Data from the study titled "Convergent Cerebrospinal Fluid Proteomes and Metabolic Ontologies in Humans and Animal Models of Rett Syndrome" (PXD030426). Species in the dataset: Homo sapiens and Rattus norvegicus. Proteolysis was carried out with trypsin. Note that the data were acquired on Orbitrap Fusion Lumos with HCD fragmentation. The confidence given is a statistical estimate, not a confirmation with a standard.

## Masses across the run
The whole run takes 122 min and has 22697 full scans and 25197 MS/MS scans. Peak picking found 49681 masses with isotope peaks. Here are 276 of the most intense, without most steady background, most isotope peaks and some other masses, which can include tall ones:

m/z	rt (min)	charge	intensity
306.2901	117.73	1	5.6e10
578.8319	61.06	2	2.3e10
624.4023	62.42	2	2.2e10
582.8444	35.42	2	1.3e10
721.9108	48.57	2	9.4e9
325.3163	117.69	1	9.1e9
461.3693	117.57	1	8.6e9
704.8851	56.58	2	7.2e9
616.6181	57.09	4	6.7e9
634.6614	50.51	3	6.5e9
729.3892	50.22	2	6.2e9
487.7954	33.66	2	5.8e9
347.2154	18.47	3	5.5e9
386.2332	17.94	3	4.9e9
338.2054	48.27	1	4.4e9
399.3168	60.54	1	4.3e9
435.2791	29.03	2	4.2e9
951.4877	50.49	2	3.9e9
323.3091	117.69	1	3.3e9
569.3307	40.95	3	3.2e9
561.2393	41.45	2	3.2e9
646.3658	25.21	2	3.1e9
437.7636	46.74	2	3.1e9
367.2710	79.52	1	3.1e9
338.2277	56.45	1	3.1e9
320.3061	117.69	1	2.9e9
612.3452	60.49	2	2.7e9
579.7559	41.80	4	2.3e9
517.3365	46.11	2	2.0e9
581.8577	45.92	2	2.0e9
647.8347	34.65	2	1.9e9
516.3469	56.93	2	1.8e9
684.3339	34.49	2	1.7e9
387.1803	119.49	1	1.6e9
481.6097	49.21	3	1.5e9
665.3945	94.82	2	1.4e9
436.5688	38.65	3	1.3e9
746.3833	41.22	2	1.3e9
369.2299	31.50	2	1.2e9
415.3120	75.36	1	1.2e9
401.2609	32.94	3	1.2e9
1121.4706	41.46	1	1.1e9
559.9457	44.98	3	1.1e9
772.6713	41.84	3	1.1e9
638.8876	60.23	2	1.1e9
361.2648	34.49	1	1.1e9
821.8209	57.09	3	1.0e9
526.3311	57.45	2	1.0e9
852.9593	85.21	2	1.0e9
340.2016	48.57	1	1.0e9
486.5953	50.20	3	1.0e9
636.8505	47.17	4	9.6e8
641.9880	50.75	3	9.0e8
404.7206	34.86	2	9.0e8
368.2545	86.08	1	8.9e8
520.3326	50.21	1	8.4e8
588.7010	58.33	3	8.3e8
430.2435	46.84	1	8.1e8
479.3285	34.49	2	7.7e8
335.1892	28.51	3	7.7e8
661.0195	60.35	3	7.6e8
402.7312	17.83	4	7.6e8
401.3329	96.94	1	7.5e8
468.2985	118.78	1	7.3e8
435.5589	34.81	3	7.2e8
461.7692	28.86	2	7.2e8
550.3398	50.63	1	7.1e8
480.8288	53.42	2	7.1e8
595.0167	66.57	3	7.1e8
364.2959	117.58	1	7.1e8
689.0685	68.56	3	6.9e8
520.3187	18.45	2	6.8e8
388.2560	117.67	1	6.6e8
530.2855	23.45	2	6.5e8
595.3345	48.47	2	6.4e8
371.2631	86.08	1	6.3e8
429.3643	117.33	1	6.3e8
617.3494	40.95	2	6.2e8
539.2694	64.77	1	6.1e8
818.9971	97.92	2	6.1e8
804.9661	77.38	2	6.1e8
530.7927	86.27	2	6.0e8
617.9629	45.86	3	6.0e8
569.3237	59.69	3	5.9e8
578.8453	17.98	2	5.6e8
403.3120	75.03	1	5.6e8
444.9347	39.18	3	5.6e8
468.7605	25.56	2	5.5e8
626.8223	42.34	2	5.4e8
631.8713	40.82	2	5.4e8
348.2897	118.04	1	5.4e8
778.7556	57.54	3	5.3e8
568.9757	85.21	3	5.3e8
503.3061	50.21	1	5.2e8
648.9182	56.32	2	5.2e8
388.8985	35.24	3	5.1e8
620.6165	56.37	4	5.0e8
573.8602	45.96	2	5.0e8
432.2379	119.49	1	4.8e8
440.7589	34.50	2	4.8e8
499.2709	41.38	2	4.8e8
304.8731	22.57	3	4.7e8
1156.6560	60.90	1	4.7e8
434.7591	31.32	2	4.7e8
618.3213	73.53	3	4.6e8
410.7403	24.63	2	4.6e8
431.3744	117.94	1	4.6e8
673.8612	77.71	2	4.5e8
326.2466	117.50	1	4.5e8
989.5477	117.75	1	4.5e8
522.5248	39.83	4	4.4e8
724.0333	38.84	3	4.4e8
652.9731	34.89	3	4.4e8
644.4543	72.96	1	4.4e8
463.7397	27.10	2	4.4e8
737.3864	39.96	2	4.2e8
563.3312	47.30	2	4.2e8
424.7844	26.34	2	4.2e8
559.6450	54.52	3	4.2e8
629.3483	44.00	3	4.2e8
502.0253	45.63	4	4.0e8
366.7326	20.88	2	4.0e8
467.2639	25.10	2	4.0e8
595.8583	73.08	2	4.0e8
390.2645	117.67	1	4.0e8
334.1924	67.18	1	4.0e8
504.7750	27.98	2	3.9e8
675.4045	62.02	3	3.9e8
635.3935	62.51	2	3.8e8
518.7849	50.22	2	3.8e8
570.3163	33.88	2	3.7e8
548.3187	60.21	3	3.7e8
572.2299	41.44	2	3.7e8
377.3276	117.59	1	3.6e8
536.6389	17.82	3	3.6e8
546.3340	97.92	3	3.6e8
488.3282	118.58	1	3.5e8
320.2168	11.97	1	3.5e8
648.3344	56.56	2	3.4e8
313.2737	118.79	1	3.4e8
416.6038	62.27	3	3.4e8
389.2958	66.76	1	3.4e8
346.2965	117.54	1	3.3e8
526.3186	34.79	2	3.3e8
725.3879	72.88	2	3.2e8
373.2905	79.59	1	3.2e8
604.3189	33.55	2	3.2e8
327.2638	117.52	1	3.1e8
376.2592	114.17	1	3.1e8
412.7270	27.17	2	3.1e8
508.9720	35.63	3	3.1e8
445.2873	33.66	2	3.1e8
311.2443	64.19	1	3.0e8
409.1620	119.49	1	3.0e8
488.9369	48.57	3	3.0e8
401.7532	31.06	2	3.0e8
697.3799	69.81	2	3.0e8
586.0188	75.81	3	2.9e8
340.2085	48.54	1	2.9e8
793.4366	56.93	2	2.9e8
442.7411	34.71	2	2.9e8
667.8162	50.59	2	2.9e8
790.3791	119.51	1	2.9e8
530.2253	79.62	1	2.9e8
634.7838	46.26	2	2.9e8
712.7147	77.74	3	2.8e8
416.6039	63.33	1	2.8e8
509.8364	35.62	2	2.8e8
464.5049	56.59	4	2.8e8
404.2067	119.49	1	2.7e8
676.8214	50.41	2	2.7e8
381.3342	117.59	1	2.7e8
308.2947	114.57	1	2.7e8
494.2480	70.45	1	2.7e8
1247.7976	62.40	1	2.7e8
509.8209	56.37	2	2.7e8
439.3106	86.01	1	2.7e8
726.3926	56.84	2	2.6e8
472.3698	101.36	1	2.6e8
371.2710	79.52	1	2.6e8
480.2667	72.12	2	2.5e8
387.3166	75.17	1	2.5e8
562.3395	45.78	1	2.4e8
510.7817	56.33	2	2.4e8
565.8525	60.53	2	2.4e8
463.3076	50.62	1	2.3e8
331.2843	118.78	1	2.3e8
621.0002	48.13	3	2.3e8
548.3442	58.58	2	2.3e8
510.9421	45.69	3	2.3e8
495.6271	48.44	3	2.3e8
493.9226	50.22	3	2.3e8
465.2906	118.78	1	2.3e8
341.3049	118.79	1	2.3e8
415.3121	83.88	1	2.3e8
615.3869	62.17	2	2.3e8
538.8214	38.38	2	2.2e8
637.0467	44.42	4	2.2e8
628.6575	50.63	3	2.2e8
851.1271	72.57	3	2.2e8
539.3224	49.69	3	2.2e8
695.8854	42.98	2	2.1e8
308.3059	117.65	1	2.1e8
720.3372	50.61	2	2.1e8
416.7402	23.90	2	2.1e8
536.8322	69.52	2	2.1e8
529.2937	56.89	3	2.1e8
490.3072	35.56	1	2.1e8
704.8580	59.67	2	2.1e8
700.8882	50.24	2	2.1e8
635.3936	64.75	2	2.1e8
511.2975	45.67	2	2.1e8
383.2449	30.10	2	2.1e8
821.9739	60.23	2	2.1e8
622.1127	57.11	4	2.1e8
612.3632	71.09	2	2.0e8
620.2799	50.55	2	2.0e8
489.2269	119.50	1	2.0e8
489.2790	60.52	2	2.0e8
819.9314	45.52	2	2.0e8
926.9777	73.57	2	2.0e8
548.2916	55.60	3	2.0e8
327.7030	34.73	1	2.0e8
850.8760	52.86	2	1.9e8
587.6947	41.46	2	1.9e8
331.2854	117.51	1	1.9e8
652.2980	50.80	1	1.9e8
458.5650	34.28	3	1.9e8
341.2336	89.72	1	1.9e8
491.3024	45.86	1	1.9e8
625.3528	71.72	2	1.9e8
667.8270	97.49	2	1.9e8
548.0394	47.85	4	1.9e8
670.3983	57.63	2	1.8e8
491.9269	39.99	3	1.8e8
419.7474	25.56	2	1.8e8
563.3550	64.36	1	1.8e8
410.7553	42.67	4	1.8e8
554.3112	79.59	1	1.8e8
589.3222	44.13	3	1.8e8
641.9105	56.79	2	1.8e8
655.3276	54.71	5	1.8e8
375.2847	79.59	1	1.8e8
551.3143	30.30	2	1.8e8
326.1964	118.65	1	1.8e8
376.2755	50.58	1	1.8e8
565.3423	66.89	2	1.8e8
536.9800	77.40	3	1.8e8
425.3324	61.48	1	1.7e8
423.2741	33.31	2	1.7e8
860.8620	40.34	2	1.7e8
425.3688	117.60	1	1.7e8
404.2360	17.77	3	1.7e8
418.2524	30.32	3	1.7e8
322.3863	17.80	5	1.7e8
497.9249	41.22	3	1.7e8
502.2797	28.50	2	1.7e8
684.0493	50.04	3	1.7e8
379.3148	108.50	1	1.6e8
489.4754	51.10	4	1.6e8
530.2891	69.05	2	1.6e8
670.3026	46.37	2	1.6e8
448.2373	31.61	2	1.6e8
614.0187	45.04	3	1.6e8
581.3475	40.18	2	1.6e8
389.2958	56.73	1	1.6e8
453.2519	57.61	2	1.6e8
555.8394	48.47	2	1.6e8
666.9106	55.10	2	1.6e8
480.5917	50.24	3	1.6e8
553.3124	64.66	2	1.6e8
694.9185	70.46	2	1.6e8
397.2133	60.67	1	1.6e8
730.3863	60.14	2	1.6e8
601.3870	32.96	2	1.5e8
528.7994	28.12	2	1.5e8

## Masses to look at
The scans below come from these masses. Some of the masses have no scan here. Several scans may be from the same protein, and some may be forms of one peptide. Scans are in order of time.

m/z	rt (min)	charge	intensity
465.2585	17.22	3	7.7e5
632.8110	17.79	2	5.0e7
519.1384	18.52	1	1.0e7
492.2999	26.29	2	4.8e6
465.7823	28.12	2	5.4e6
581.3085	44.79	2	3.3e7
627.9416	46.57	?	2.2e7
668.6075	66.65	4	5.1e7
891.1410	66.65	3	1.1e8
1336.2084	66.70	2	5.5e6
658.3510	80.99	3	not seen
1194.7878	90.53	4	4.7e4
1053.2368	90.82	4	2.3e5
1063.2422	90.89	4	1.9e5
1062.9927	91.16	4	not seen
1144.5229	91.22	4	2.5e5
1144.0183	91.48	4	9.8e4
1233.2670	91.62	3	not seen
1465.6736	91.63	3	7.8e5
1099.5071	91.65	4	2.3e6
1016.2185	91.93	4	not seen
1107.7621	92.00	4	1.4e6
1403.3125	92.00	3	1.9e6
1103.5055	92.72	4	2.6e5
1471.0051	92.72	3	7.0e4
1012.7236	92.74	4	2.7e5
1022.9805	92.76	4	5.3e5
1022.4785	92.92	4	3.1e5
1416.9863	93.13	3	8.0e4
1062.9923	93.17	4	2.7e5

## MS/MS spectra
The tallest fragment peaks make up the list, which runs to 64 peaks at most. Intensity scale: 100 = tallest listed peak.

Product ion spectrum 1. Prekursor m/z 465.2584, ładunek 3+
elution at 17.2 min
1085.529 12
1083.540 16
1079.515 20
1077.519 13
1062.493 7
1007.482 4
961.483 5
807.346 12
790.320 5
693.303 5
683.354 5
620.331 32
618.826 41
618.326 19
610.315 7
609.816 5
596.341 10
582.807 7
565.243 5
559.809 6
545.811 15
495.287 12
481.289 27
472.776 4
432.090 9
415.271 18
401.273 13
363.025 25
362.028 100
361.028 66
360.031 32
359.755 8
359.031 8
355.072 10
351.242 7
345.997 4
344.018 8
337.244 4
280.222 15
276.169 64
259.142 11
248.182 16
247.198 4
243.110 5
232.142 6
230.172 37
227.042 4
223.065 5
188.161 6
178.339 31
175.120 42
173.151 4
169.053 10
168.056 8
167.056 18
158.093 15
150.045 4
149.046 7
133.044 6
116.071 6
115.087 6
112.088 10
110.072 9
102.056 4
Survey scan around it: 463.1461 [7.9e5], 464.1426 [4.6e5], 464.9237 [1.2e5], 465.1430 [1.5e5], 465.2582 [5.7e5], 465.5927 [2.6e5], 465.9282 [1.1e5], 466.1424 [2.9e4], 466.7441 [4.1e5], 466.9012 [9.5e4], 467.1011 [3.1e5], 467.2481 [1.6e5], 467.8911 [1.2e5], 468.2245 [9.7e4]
Match: [+229.1629]-K[+229.1629]NQC[+57.0215]ETR (0.99)
Peak identities: 175.12 y1, 276.17 y2, 565.24 y4, 693.30 y5, 807.35 y6, 351.24 b2++, 415.27 b3++, 495.29 b4++, 559.81 b5++, 158.09 y1-NH3, 259.14 y2-NH3, 790.32 y6-NH3, 102.06 imm(E), 112.09 imm(R-NH3), 133.04 imm(C(cam)), 230.17 whole tag

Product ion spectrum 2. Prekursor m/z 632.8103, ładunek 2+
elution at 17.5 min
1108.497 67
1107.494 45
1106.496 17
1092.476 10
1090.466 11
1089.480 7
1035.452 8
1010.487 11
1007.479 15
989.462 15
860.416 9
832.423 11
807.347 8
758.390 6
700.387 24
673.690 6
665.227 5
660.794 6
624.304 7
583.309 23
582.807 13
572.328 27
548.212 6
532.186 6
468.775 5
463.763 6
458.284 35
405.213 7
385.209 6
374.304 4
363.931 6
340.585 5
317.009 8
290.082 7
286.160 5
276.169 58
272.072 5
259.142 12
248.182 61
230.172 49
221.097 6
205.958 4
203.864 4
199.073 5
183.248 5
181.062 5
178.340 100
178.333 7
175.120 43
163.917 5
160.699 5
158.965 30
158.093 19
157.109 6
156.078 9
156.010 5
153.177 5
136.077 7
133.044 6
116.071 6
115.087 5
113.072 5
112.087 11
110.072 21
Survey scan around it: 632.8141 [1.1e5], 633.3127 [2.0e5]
Against scan 1, this peptide measures about 129.15 Da lighter. The peaks in common include scan 1's y1, y2 and y6.
Match: [+229.1629]-K[+100.0160]NQC[+57.0215]ETR (0.90)
Peak identities: 175.12 y1, 276.17 y2, 405.21 y3, 807.35 y6, 458.28 b1, 572.33 b2, 700.39 b3, 860.42 b4, 989.46 b5, 157.11 y1-H2O, 158.09 y1-NH3, 259.14 y2-NH3, 548.21 y4-NH3, 832.42 a4, 624.30 prec-NH3++, 532.19 internal NQC[+57.0215]E, 112.09 imm(R-NH3), 133.04 imm(C(cam)), 230.17 whole tag

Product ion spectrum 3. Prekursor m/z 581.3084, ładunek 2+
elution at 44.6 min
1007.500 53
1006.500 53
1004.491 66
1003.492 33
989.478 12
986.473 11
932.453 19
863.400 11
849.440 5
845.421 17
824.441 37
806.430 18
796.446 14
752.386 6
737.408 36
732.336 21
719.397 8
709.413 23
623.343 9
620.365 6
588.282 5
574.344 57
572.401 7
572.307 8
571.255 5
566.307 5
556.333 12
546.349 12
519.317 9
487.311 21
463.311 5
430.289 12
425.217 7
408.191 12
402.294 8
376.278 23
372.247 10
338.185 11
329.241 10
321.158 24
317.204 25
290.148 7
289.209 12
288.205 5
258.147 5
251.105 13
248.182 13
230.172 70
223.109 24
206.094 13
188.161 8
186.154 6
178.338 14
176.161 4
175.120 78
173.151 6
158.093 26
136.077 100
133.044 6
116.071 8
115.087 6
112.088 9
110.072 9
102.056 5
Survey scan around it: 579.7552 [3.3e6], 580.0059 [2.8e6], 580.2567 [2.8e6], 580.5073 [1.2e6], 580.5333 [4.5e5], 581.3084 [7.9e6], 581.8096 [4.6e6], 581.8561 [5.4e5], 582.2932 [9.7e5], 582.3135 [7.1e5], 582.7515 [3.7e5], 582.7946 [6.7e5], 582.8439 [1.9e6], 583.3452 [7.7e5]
Match: [+229.1629]-SLGSYSYR (0.99)
Peak identities: 175.12 y1, 338.19 y2, 425.22 y3, 588.28 y4, 732.34 y6, 845.42 y7, 317.20 b1, 430.29 b2, 487.31 b3, 574.34 b4, 737.41 b5, 824.44 b6, 158.09 y1-NH3, 321.16 y2-NH3, 408.19 y3-NH3, 571.26 y4-NH3, 556.33 b4-H2O, 719.40 b5-H2O, 806.43 b6-H2O, 289.21 a1, 402.29 a2, 546.35 a4, 709.41 a5, 796.45 a6, 572.31 prec-H2O++, 223.11 internal SY-CO, 251.11 internal SY, 258.15 internal LGS, 112.09 imm(R-NH3), 136.08 imm(Y), 230.17 whole tag

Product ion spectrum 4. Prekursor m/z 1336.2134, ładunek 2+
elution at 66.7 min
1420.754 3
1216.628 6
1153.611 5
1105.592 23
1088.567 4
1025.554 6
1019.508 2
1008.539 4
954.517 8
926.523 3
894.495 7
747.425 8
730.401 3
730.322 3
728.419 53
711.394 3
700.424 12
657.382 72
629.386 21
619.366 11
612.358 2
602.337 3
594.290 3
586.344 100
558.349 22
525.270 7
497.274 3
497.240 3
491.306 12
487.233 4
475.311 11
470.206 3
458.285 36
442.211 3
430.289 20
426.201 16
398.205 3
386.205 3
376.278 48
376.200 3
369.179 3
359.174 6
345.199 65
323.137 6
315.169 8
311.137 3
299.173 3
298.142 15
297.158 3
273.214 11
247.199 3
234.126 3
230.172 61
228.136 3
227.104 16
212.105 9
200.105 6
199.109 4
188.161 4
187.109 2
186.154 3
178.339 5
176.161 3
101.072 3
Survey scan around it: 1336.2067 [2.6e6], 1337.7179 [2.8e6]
Match: [+229.1629]-DLQAAPEAQVSVQPNFQQDK[+229.1629] (0.99)
Peak identities: 376.28 y1, 491.31 y2, 619.37 y3, 747.43 y4, 894.50 y5, 1008.54 y6, 1105.59 y7, 345.20 b1, 458.29 b2, 586.34 b3, 657.38 b4, 728.42 b5, 954.52 b7, 1025.55 b8, 1153.61 b9, 602.34 y3-NH3, 730.40 y4-NH3, 1088.57 y7-NH3, 1216.63 y8-NH3, 711.39 b5-NH3, 430.29 a2, 558.35 a3, 629.39 a4, 700.42 a5, 926.52 a7, 187.11 internal VS, 199.11 internal PE-CO, 200.11 internal QA, 212.11 internal PN, 227.10 internal PE, 228.14 internal QV, 297.16 internal QVS-H2O, 298.14 internal APE, 299.17 internal AQV, 315.17 internal QVS, 359.17 internal PNF, 369.18 internal AAPE, 386.21 internal AQVS, 426.20 internal PEAQ, 487.23 internal QPNF, 525.27 internal PEAQV, 730.32 internal PNFQQD, 101.07 imm(Q), 230.17 whole tag

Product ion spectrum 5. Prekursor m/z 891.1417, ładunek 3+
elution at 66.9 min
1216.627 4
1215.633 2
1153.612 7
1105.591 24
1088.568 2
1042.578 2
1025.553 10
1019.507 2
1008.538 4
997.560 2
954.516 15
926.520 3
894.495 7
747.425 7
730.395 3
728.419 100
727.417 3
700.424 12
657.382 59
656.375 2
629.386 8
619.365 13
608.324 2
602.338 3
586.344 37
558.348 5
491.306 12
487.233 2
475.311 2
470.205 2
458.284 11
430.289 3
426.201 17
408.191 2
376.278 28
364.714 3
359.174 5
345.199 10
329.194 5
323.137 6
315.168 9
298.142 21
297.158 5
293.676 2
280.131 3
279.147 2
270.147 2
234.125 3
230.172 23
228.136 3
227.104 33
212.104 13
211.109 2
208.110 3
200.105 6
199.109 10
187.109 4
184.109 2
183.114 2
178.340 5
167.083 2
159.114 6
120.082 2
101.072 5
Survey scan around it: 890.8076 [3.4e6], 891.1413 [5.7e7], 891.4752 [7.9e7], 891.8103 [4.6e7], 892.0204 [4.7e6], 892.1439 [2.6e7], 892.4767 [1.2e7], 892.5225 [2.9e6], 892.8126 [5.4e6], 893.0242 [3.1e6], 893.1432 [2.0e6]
Same neutral mass as scan 4, at another charge and at about the same time. Shared peaks include scan 4's b9, y1, y2, y3, y4, y5, y6 and y7.
Match: [+229.1629]-DLQAAPEAQVSVQPNFQQDK[+229.1629] (0.99)
Peak identities: 376.28 y1, 491.31 y2, 619.37 y3, 747.43 y4, 894.50 y5, 1008.54 y6, 1105.59 y7, 345.20 b1, 458.28 b2, 586.34 b3, 657.38 b4, 728.42 b5, 954.52 b7, 1025.55 b8, 1153.61 b9, 602.34 y3-NH3, 730.40 y4-NH3, 1088.57 y7-NH3, 1215.63 y8-H2O, 1216.63 y8-NH3, 608.32 y8-H2O++, 430.29 a2, 558.35 a3, 629.39 a4, 700.42 a5, 926.52 a7, 997.56 a8, 159.11 internal VS-CO, 184.11 internal PN-CO, 187.11 internal VS, 199.11 internal PE-CO, 200.11 internal QA, 212.10 internal PN, 227.10 internal PE, 228.14 internal QV, 280.13 internal APE-H2O, 297.16 internal QVS-H2O, 298.14 internal APE, 315.17 internal QVS, 359.17 internal PNF, 426.20 internal PEAQ, 487.23 internal QPNF, 101.07 imm(Q), 120.08 imm(F), 230.17 whole tag

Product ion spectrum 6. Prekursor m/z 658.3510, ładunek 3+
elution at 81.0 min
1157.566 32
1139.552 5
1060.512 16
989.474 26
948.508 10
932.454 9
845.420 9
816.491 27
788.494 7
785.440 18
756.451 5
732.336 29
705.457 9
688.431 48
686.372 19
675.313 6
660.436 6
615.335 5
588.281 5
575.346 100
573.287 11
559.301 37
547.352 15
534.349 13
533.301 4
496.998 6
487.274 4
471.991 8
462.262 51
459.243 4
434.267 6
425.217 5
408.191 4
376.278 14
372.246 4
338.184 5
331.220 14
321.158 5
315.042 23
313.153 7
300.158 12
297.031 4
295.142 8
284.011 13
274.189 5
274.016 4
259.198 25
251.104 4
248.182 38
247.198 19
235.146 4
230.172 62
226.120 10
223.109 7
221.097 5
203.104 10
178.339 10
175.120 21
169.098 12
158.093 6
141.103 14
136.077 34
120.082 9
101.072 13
Relative to scan 3, this peptide measures about 811.43 Da heavier. Recurring here: scan 3's y1, y2, y3, y4, y6 and y7.
Match: [+229.1629]-TMLLQPAGSLGSYSYR (0.99)
Peak identities: 175.12 y1, 338.18 y2, 425.22 y3, 588.28 y4, 675.31 y5, 732.34 y6, 845.42 y7, 932.45 y8, 989.47 y9, 1060.51 y10, 1157.57 y11, 331.22 b1, 462.26 b2, 575.35 b3, 688.43 b4, 816.49 b5, 158.09 y1-NH3, 321.16 y2-NH3, 408.19 y3-NH3, 1139.55 y11-H2O, 434.27 a2, 547.35 a3, 660.44 a4, 788.49 a5, 141.10 internal PA-CO, 169.10 internal PA, 223.11 internal SY-CO, 226.12 internal QP, 251.10 internal SY, 313.15 internal PAGS, 101.07 imm(Q), 136.08 imm(Y), 230.17 whole tag

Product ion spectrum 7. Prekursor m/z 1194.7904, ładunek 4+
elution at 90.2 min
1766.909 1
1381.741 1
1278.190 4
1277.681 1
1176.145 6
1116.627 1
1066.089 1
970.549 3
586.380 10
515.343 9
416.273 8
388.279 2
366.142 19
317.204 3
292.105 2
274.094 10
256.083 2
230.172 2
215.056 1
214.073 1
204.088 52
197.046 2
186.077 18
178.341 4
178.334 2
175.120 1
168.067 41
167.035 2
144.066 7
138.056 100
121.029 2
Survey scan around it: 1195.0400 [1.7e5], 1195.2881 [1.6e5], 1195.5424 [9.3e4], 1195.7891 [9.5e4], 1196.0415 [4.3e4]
Match: [+229.1629]-SVVAPATDGGLNLTSTFLR plus an N-glycan near 2628 Da; its composition is open (0.90)
Peak identities: 175.12 y1, 317.20 b1, 416.27 b2, 515.34 b3, 586.38 b4, 970.55 b8, 388.28 a2, 138.06 HexNAc fragment, 144.07 HexNAc fragment, 168.07 HexNAc-2H2O, 186.08 HexNAc-H2O, 204.09 HexNAc, 274.09 NeuAc-H2O, 292.11 NeuAc, 366.14 HexHexNAc, 1176.15 Y1++, 1277.68 Y2++, 230.17 whole tag, 1278.19 Y2++ iso1

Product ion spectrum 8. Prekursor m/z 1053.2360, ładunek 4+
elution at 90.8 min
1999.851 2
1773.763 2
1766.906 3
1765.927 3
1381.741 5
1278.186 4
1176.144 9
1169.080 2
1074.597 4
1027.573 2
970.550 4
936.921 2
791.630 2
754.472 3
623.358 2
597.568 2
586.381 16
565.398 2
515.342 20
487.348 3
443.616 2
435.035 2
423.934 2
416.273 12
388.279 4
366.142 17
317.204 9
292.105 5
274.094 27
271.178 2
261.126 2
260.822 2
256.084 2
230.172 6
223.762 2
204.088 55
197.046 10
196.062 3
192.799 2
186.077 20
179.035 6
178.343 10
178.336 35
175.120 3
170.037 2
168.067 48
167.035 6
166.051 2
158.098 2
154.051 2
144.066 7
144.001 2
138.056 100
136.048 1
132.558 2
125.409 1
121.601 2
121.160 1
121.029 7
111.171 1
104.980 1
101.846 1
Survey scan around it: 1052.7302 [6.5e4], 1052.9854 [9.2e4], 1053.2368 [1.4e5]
Match: [+229.1629]-SVVAPATDGGLNLTSTFLR plus an N-glycan near 2061 Da; its composition is open, taking the precursor as the M+1 isotope peak (0.90)
Peak identities: 175.12 y1, 623.36 y5, 317.20 b1, 416.27 b2, 515.34 b3, 586.38 b4, 754.47 b6, 970.55 b8, 1027.57 b9, 271.18 y2-NH3, 388.28 a2, 487.35 a3, 138.06 HexNAc fragment, 144.07 HexNAc fragment, 168.07 HexNAc-2H2O, 186.08 HexNAc-H2O, 204.09 HexNAc, 366.14 HexHexNAc, 1074.60 Y0++, 1176.14 Y1++, 230.17 whole tag

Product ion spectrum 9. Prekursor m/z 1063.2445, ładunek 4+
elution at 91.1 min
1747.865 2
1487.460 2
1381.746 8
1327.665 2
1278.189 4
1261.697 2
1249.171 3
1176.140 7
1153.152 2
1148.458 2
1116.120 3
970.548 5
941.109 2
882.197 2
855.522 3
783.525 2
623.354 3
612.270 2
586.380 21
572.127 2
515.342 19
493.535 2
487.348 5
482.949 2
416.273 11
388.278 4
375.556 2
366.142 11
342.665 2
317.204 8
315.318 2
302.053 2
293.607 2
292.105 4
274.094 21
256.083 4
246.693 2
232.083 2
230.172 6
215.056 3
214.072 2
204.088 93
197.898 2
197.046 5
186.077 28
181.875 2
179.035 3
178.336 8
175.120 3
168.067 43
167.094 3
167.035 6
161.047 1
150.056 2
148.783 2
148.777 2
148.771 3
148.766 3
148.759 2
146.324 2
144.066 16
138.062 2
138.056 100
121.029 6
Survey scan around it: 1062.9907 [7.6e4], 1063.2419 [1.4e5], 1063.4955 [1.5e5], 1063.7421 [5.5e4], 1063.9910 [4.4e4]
Match: [+229.1629]-SVVAPATDGGLN[+2100.7615]LTSTFLR selected as M+1 (0.90)
Peak identities: 175.12 y1, 623.35 y5, 317.20 b1, 416.27 b2, 515.34 b3, 586.38 b4, 855.52 b7, 970.55 b8, 388.28 a2, 487.35 a3, 138.06 HexNAc fragment, 144.07 HexNAc fragment, 168.07 HexNAc-2H2O, 186.08 HexNAc-H2O, 204.09 HexNAc, 274.09 NeuAc-H2O, 292.11 NeuAc, 366.14 HexHexNAc, 1176.14 Y1++, 1249.17 Y1+Fuc++, 230.17 whole tag

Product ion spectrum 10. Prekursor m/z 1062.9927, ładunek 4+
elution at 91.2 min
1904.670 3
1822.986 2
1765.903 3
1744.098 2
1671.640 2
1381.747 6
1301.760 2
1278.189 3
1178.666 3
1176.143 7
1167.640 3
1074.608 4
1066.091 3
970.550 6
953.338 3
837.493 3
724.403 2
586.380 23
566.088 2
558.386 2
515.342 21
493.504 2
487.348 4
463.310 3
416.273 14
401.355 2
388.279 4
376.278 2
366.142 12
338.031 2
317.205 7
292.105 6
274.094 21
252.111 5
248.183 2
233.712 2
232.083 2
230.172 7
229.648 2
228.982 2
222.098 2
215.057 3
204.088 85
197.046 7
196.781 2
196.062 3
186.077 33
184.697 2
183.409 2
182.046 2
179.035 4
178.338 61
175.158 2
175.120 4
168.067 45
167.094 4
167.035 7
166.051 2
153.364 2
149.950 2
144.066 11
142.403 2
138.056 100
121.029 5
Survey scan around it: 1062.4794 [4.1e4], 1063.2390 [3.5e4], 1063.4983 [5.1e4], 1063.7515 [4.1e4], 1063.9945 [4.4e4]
Match: [+229.1629]-SVVAPATDGGLNLTSTFLR plus an N-glycan near 2101 Da; its composition is open (0.90)
Peak identities: 175.12 y1, 724.40 y6, 837.49 y7, 1178.67 y11, 317.21 b1, 416.27 b2, 515.34 b3, 586.38 b4, 970.55 b8, 388.28 a2, 487.35 a3, 558.39 a4, 138.06 HexNAc fragment, 144.07 HexNAc fragment, 168.07 HexNAc-2H2O, 186.08 HexNAc-H2O, 204.09 HexNAc, 274.09 NeuAc-H2O, 292.11 NeuAc, 366.14 HexHexNAc, 1074.61 Y0++, 1176.14 Y1++, 230.17 whole tag

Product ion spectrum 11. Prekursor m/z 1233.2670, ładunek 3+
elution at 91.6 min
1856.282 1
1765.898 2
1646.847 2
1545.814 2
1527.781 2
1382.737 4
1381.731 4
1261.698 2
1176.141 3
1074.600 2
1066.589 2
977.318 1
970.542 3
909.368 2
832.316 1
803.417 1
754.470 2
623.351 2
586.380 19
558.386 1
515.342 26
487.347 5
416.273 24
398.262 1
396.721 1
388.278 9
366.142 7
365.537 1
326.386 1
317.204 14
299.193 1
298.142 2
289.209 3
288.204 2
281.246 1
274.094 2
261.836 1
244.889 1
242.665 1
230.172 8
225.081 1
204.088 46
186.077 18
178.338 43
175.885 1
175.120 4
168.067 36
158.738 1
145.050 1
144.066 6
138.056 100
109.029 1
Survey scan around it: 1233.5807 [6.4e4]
Match: [+229.1629]-SVVAPATDGGLNLTSTFLR, glycosylated (about 1550 Da of glycan, composition uncertain) (0.90)
Peak identities: 175.12 y1, 288.20 y2, 623.35 y5, 317.20 b1, 416.27 b2, 515.34 b3, 586.38 b4, 754.47 b6, 970.54 b8, 398.26 b2-H2O, 289.21 a1, 388.28 a2, 487.35 a3, 558.39 a4, 138.06 HexNAc fragment, 144.07 HexNAc fragment, 168.07 HexNAc-2H2O, 186.08 HexNAc-H2O, 204.09 HexNAc, 366.14 HexHexNAc, 1074.60 Y0++, 1176.14 Y1++, 230.17 whole tag

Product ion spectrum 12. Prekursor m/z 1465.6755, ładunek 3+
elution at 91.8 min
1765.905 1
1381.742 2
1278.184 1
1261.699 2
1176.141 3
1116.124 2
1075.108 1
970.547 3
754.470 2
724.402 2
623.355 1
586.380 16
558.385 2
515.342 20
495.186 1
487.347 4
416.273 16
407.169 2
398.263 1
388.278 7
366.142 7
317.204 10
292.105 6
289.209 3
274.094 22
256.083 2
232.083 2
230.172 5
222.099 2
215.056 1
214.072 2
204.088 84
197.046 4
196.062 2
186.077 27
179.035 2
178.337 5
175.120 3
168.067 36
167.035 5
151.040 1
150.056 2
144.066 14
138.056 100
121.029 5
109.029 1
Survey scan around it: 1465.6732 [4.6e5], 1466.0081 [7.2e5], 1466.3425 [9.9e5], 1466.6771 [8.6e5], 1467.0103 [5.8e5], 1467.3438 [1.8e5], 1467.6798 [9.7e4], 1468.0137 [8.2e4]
Match: no reliable match

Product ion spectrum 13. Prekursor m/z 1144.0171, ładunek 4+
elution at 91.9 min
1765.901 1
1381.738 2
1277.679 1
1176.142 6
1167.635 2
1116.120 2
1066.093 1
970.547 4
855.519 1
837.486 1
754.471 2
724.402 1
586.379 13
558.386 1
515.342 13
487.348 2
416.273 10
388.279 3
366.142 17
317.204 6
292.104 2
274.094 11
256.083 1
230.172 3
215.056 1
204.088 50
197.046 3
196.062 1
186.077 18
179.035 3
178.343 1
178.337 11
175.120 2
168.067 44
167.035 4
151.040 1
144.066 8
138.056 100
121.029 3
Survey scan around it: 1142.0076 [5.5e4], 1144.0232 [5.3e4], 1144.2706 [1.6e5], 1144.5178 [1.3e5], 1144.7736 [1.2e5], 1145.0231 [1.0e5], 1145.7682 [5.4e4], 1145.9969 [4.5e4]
Match: [+229.1629]-SVVAPATDGGLNLTSTFLR, glycosylated (about 2425 Da of glycan, composition uncertain) (0.90)
Peak identities: 175.12 y1, 724.40 y6, 837.49 y7, 317.20 b1, 416.27 b2, 515.34 b3, 586.38 b4, 754.47 b6, 855.52 b7, 970.55 b8, 388.28 a2, 487.35 a3, 558.39 a4, 138.06 HexNAc fragment, 144.07 HexNAc fragment, 168.07 HexNAc-2H2O, 186.08 HexNAc-H2O, 204.09 HexNAc, 274.09 NeuAc-H2O, 292.10 NeuAc, 366.14 HexHexNAc, 1176.14 Y1++, 1277.68 Y2++, 230.17 whole tag

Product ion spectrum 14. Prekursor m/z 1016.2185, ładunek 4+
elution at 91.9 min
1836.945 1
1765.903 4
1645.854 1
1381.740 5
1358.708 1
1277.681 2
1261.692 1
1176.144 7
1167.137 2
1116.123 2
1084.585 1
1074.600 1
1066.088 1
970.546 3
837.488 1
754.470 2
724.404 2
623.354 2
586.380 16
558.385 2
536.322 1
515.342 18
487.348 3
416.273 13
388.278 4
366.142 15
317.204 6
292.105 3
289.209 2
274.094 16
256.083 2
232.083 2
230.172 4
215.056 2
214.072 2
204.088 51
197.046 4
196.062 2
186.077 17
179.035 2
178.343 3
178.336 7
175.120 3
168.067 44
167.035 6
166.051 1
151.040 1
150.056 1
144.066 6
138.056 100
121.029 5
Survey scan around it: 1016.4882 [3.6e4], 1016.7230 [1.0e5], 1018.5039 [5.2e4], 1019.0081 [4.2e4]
Match: [+229.1629]-SVVAPATDGGLN[+1913.6770]LTSTFLR (0.90)
Peak identities: 175.12 y1, 536.32 y4, 623.35 y5, 724.40 y6, 837.49 y7, 317.20 b1, 416.27 b2, 515.34 b3, 586.38 b4, 754.47 b6, 970.55 b8, 1084.59 b10, 289.21 a1, 388.28 a2, 487.35 a3, 558.39 a4, 138.06 HexNAc fragment, 144.07 HexNAc fragment, 168.07 HexNAc-2H2O, 186.08 HexNAc-H2O, 204.09 HexNAc, 274.09 NeuAc-H2O, 292.11 NeuAc, 366.14 HexHexNAc, 1074.60 Y0++, 1176.14 Y1++, 1277.68 Y2++, 1358.71 Y3++, 230.17 whole tag

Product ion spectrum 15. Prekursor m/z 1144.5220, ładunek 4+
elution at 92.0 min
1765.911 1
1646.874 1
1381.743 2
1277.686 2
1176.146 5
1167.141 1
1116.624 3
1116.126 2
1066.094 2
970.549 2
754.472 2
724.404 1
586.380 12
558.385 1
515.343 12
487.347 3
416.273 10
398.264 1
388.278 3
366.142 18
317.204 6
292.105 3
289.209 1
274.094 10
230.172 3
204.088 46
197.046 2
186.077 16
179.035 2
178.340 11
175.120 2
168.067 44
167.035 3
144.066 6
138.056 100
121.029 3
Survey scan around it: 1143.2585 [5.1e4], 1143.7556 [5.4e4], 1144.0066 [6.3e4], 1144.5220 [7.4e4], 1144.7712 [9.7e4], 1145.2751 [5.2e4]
Match: [+229.1629]-SVVAPATDGGLNLTSTFLR, glycosylated (about 2426 Da of glycan, composition uncertain), taking the precursor as the M+1 isotope peak (0.90)
Peak identities: 175.12 y1, 724.40 y6, 317.20 b1, 416.27 b2, 515.34 b3, 586.38 b4, 754.47 b6, 970.55 b8, 398.26 b2-H2O, 289.21 a1, 388.28 a2, 487.35 a3, 558.39 a4, 138.06 HexNAc fragment, 144.07 HexNAc fragment, 168.07 HexNAc-2H2O, 186.08 HexNAc-H2O, 204.09 HexNAc, 366.14 HexHexNAc, 1176.15 Y1++, 1277.69 Y2++, 230.17 whole tag

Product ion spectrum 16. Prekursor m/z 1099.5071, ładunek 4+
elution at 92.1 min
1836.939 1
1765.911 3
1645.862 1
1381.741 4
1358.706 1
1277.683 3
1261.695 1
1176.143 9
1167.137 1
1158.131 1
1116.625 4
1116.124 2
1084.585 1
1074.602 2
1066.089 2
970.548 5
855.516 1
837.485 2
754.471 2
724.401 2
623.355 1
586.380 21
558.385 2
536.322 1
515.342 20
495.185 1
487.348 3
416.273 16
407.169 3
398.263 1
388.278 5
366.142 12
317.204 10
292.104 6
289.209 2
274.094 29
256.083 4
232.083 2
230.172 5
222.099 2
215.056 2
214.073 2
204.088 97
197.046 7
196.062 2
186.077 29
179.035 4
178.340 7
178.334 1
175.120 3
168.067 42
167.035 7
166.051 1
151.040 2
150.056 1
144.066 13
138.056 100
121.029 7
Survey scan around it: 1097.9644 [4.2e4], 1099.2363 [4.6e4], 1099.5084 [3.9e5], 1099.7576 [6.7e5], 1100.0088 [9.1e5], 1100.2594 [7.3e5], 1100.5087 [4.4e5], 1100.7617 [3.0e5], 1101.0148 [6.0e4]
Match: [+229.1629]-SVVAPATDGGLN[+2245.7990]LTSTFLR selected as M+1 (0.90)
Peak identities: 175.12 y1, 536.32 y4, 623.36 y5, 724.40 y6, 837.49 y7, 317.20 b1, 416.27 b2, 515.34 b3, 586.38 b4, 754.47 b6, 855.52 b7, 970.55 b8, 1084.59 b10, 398.26 b2-H2O, 289.21 a1, 388.28 a2, 487.35 a3, 558.39 a4, 138.06 HexNAc fragment, 144.07 HexNAc fragment, 168.07 HexNAc-2H2O, 186.08 HexNAc-H2O, 204.09 HexNAc, 274.09 NeuAc-H2O, 292.10 NeuAc, 366.14 HexHexNAc, 1074.60 Y0++, 1176.14 Y1++, 1277.68 Y2++, 1358.71 Y3++, 230.17 whole tag

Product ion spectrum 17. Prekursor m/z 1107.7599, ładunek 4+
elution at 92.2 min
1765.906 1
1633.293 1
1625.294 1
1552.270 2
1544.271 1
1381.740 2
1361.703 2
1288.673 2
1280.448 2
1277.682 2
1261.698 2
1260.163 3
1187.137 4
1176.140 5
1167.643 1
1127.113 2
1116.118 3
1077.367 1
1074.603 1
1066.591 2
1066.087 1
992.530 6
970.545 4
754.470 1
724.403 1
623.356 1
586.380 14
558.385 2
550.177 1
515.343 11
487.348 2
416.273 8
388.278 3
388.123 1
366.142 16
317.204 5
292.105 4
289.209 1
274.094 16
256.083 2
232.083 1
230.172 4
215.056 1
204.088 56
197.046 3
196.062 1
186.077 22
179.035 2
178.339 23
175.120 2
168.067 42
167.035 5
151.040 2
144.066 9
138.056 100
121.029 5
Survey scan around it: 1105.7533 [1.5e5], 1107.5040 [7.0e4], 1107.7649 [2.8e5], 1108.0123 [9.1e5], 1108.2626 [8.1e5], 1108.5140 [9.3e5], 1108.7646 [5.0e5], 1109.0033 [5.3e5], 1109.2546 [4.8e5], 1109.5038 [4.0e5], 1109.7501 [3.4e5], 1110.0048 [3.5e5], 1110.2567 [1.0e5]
Match: [+229.1629]-SVVAPATDGGLN[+2278.8092]LTSTFLR selected as M+1 (0.90)
Peak identities: 175.12 y1, 623.36 y5, 724.40 y6, 317.20 b1, 416.27 b2, 515.34 b3, 586.38 b4, 754.47 b6, 970.55 b8, 289.21 a1, 388.28 a2, 487.35 a3, 558.39 a4, 138.06 HexNAc fragment, 144.07 HexNAc fragment, 168.07 HexNAc-2H2O, 186.08 HexNAc-H2O, 204.09 HexNAc, 274.09 NeuAc-H2O, 292.11 NeuAc, 366.14 HexHexNAc, 1074.60 Y0++, 1176.14 Y1++, 1277.68 Y2++, 230.17 whole tag

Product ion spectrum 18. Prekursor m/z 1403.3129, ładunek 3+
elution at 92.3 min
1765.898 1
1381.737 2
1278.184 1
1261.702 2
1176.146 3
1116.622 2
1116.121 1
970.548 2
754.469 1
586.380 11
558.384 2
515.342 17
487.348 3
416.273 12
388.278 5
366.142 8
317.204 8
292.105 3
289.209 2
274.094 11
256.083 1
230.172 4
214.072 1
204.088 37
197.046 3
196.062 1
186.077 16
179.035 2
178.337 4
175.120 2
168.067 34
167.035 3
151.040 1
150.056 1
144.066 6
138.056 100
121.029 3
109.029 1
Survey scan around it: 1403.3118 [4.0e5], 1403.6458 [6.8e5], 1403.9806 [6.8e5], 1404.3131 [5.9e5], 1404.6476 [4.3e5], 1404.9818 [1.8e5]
Match: none found

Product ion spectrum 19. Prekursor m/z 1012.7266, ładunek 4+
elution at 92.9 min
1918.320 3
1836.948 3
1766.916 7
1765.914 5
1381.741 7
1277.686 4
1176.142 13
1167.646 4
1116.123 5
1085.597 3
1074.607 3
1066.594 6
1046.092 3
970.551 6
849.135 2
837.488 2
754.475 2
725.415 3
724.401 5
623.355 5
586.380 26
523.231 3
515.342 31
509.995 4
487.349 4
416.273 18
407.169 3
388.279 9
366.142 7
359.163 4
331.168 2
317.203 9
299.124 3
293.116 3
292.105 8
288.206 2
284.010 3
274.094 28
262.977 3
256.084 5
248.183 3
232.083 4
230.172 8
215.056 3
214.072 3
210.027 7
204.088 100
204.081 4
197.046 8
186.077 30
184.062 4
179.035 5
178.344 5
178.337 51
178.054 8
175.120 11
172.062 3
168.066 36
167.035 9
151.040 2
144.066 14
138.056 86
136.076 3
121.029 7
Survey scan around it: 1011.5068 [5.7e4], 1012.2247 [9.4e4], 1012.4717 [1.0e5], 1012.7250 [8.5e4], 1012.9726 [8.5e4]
Match: [+229.1629]-SVVAPATDGGLNLTSTFLR carrying about 1899 Da of N-glycan of unsettled composition, taking the precursor as the M+1 isotope peak (0.90)
Peak identities: 175.12 y1, 288.21 y2, 623.36 y5, 724.40 y6, 837.49 y7, 317.20 b1, 416.27 b2, 515.34 b3, 586.38 b4, 754.48 b6, 970.55 b8, 388.28 a2, 487.35 a3, 138.06 HexNAc fragment, 144.07 HexNAc fragment, 168.07 HexNAc-2H2O, 186.08 HexNAc-H2O, 204.09 HexNAc, 366.14 HexHexNAc, 1074.61 Y0++, 1176.14 Y1++, 1277.69 Y2++, 230.17 whole tag

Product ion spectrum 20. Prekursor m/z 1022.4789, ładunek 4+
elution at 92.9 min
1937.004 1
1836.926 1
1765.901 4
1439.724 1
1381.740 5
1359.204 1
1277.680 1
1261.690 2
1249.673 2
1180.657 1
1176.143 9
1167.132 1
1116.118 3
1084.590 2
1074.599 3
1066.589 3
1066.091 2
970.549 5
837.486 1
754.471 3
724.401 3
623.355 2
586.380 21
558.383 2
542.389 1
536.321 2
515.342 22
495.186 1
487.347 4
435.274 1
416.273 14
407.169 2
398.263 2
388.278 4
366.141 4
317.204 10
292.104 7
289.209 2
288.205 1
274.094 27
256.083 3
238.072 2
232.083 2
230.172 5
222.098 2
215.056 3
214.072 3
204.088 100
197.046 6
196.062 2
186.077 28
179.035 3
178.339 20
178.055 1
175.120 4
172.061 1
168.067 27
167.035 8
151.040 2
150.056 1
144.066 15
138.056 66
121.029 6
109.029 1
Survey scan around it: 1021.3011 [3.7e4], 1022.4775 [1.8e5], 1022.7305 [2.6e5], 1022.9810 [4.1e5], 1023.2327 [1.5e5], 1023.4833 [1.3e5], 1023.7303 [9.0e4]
Match: [+229.1629]-SVVAPATDGGLNLTSTFLR carrying about 1939 Da of N-glycan of unsettled composition (0.90)
Peak identities: 175.12 y1, 288.21 y2, 435.27 y3, 536.32 y4, 623.36 y5, 724.40 y6, 837.49 y7, 317.20 b1, 416.27 b2, 515.34 b3, 586.38 b4, 754.47 b6, 970.55 b8, 1084.59 b10, 398.26 b2-H2O, 1066.59 b10-H2O, 289.21 a1, 388.28 a2, 487.35 a3, 558.38 a4, 138.06 HexNAc fragment, 144.07 HexNAc fragment, 168.07 HexNAc-2H2O, 186.08 HexNAc-H2O, 204.09 HexNAc, 274.09 NeuAc-H2O, 292.10 NeuAc, 366.14 HexHexNAc, 1074.60 Y0++, 1176.14 Y1++, 1277.68 Y2++, 230.17 whole tag

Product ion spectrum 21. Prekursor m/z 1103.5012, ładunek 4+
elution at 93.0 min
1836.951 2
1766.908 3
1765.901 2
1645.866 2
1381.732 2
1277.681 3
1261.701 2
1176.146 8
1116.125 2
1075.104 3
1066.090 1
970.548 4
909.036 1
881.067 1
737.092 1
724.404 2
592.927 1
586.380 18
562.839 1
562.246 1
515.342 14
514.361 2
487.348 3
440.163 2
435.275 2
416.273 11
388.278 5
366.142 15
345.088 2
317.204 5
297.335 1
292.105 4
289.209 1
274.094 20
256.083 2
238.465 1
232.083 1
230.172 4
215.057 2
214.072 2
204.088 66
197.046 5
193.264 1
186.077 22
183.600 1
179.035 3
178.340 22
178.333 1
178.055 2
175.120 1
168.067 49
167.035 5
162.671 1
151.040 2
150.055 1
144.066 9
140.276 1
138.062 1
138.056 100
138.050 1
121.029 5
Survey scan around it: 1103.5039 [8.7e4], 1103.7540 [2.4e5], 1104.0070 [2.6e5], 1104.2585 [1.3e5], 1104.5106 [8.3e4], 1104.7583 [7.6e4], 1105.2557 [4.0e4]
Match: [+229.1629]-SVVAPATDGGLNLTSTFLR, glycosylated (about 2263 Da of glycan, composition uncertain) (0.90)
Peak identities: 175.12 y1, 435.28 y3, 724.40 y6, 317.20 b1, 416.27 b2, 515.34 b3, 586.38 b4, 970.55 b8, 289.21 a1, 388.28 a2, 487.35 a3, 138.06 HexNAc fragment, 144.07 HexNAc fragment, 168.07 HexNAc-2H2O, 186.08 HexNAc-H2O, 204.09 HexNAc, 274.09 NeuAc-H2O, 292.11 NeuAc, 366.14 HexHexNAc, 1176.15 Y1++, 1277.68 Y2++, 230.17 whole tag

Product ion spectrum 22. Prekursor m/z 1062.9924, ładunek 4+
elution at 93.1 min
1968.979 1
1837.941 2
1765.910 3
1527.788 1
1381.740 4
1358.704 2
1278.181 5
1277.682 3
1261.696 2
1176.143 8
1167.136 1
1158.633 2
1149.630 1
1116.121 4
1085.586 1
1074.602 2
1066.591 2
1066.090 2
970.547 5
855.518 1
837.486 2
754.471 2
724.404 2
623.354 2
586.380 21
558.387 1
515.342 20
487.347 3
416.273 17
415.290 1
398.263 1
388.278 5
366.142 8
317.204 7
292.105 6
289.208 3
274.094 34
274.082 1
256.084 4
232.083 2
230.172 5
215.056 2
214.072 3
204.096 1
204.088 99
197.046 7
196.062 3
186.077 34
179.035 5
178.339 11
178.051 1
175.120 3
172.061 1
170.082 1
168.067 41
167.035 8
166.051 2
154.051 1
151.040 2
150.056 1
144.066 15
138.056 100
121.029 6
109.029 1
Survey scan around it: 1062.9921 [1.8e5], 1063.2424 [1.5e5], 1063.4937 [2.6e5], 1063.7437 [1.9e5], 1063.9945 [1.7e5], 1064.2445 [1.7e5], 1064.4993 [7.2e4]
Match: [+229.1629]-SVVAPATDGGLNLTSTFLR with an N-glycan of about 2101 Da, composition not settled (0.90)
Peak identities: 175.12 y1, 623.35 y5, 724.40 y6, 837.49 y7, 317.20 b1, 416.27 b2, 515.34 b3, 586.38 b4, 754.47 b6, 855.52 b7, 970.55 b8, 398.26 b2-H2O, 289.21 a1, 388.28 a2, 487.35 a3, 558.39 a4, 138.06 HexNAc fragment, 144.07 HexNAc fragment, 168.07 HexNAc-2H2O, 186.08 HexNAc-H2O, 204.09 HexNAc, 274.09 NeuAc-H2O, 292.11 NeuAc, 366.14 HexHexNAc, 1074.60 Y0++, 1176.14 Y1++, 1277.68 Y2++, 1358.70 Y3++, 230.17 whole tag, 1278.18 Y2++ iso1

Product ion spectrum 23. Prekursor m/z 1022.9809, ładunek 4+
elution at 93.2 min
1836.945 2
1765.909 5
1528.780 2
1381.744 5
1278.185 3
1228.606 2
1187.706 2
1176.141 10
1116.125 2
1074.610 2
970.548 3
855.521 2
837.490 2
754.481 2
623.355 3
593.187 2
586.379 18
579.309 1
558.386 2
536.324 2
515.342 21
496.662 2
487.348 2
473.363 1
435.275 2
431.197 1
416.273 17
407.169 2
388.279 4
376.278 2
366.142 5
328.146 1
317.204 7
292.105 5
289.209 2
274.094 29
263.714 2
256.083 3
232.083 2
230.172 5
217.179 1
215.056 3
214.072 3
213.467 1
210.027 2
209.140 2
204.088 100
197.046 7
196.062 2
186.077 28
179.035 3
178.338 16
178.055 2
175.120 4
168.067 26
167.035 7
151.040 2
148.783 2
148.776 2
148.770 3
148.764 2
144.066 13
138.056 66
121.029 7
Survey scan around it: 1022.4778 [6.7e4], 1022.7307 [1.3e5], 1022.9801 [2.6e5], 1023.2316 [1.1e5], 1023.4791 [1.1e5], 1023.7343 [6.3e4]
Match: [+229.1629]-SVVAPATDGGLNLTSTFLR, glycosylated (about 1940 Da of glycan, composition uncertain), taking the precursor as the M+1 isotope peak (0.90)
Peak identities: 175.12 y1, 435.28 y3, 536.32 y4, 623.36 y5, 837.49 y7, 317.20 b1, 416.27 b2, 515.34 b3, 586.38 b4, 855.52 b7, 970.55 b8, 289.21 a1, 388.28 a2, 487.35 a3, 558.39 a4, 138.06 HexNAc fragment, 144.07 HexNAc fragment, 168.07 HexNAc-2H2O, 186.08 HexNAc-H2O, 204.09 HexNAc, 366.14 HexHexNAc, 1074.61 Y0++, 1176.14 Y1++, 230.17 whole tag

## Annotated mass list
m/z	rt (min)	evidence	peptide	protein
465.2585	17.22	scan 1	[+229.1629]-K[+229.1629]NQC[+57.0215]ETR	PTGDS
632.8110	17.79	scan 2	[+229.1629]-K[+100.0160]NQC[+57.0215]ETR	PTGDS
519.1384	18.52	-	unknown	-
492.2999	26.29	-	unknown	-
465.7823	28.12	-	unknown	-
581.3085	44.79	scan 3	[+229.1629]-SLGSYSYR	PTGDS
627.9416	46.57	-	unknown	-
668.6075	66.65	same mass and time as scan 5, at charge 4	[+229.1629]-DLQAAPEAQVSVQPNFQQDK[+229.1629]	PTGDS
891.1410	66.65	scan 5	[+229.1629]-DLQAAPEAQVSVQPNFQQDK[+229.1629]	PTGDS
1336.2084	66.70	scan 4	[+229.1629]-DLQAAPEAQVSVQPNFQQDK[+229.1629]	PTGDS
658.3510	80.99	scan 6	[+229.1629]-TMLLQPAGSLGSYSYR	PTGDS
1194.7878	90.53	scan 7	[+229.1629]-SVVAPATDGGLNLTSTFLR with an N-glycan of about 2628 Da, composition not settled	PTGDS
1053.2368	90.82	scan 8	[+229.1629]-SVVAPATDGGLNLTSTFLR with an N-glycan of about 2061 Da, composition not settled, taking the precursor as the M+1 isotope peak	PTGDS
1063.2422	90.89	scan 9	[+229.1629]-SVVAPATDGGLN[+2100.7615]LTSTFLR selected as M+1	PTGDS
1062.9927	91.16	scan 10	[+229.1629]-SVVAPATDGGLNLTSTFLR plus an N-glycan near 2101 Da; its composition is open	PTGDS
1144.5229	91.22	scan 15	[+229.1629]-SVVAPATDGGLNLTSTFLR carrying about 2426 Da of N-glycan of unsettled composition, taking the precursor as the M+1 isotope peak	PTGDS
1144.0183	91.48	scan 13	[+229.1629]-SVVAPATDGGLNLTSTFLR carrying about 2425 Da of N-glycan of unsettled composition	PTGDS
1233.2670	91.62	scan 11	[+229.1629]-SVVAPATDGGLNLTSTFLR plus an N-glycan near 1550 Da; its composition is open	PTGDS
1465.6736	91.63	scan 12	unknown	-
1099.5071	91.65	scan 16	[+229.1629]-SVVAPATDGGLN[+2245.7990]LTSTFLR selected as M+1	PTGDS
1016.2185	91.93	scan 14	[+229.1629]-SVVAPATDGGLN[+1913.6770]LTSTFLR	PTGDS
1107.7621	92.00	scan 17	[+229.1629]-SVVAPATDGGLN[+2278.8092]LTSTFLR selected as M+1	PTGDS
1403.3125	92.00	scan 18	unknown	-
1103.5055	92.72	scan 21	[+229.1629]-SVVAPATDGGLNLTSTFLR, glycosylated (about 2263 Da of glycan, composition uncertain)	PTGDS
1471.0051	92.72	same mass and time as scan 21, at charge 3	[+229.1629]-SVVAPATDGGLNLTSTFLR, glycosylated (about 2263 Da of glycan, composition uncertain)	PTGDS
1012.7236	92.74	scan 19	[+229.1629]-SVVAPATDGGLNLTSTFLR, glycosylated (about 1899 Da of glycan, composition uncertain), taking the precursor as the M+1 isotope peak	PTGDS
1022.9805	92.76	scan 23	[+229.1629]-SVVAPATDGGLNLTSTFLR with an N-glycan of about 1940 Da, composition not settled, taking the precursor as the M+1 isotope peak	PTGDS
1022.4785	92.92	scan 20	[+229.1629]-SVVAPATDGGLNLTSTFLR with an N-glycan of about 1939 Da, composition not settled	PTGDS
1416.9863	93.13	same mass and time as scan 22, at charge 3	[+229.1629]-SVVAPATDGGLNLTSTFLR, glycosylated (about 2101 Da of glycan, composition uncertain)	PTGDS
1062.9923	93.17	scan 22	[+229.1629]-SVVAPATDGGLNLTSTFLR with an N-glycan of about 2101 Da, composition not settled	PTGDS

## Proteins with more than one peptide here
- Scans 1, 2, 3, 4, 5, 6, 7, 8, 9, 10, 11, 13, 14, 15, 16, 17, 19, 20, 21, 22 and 23: 5 peptides of Prostaglandin-H2 D-isomerase (PTGDS, P41222, Homo sapiens). These scans cover residues 19-38 and 67-108 of its 190 residues.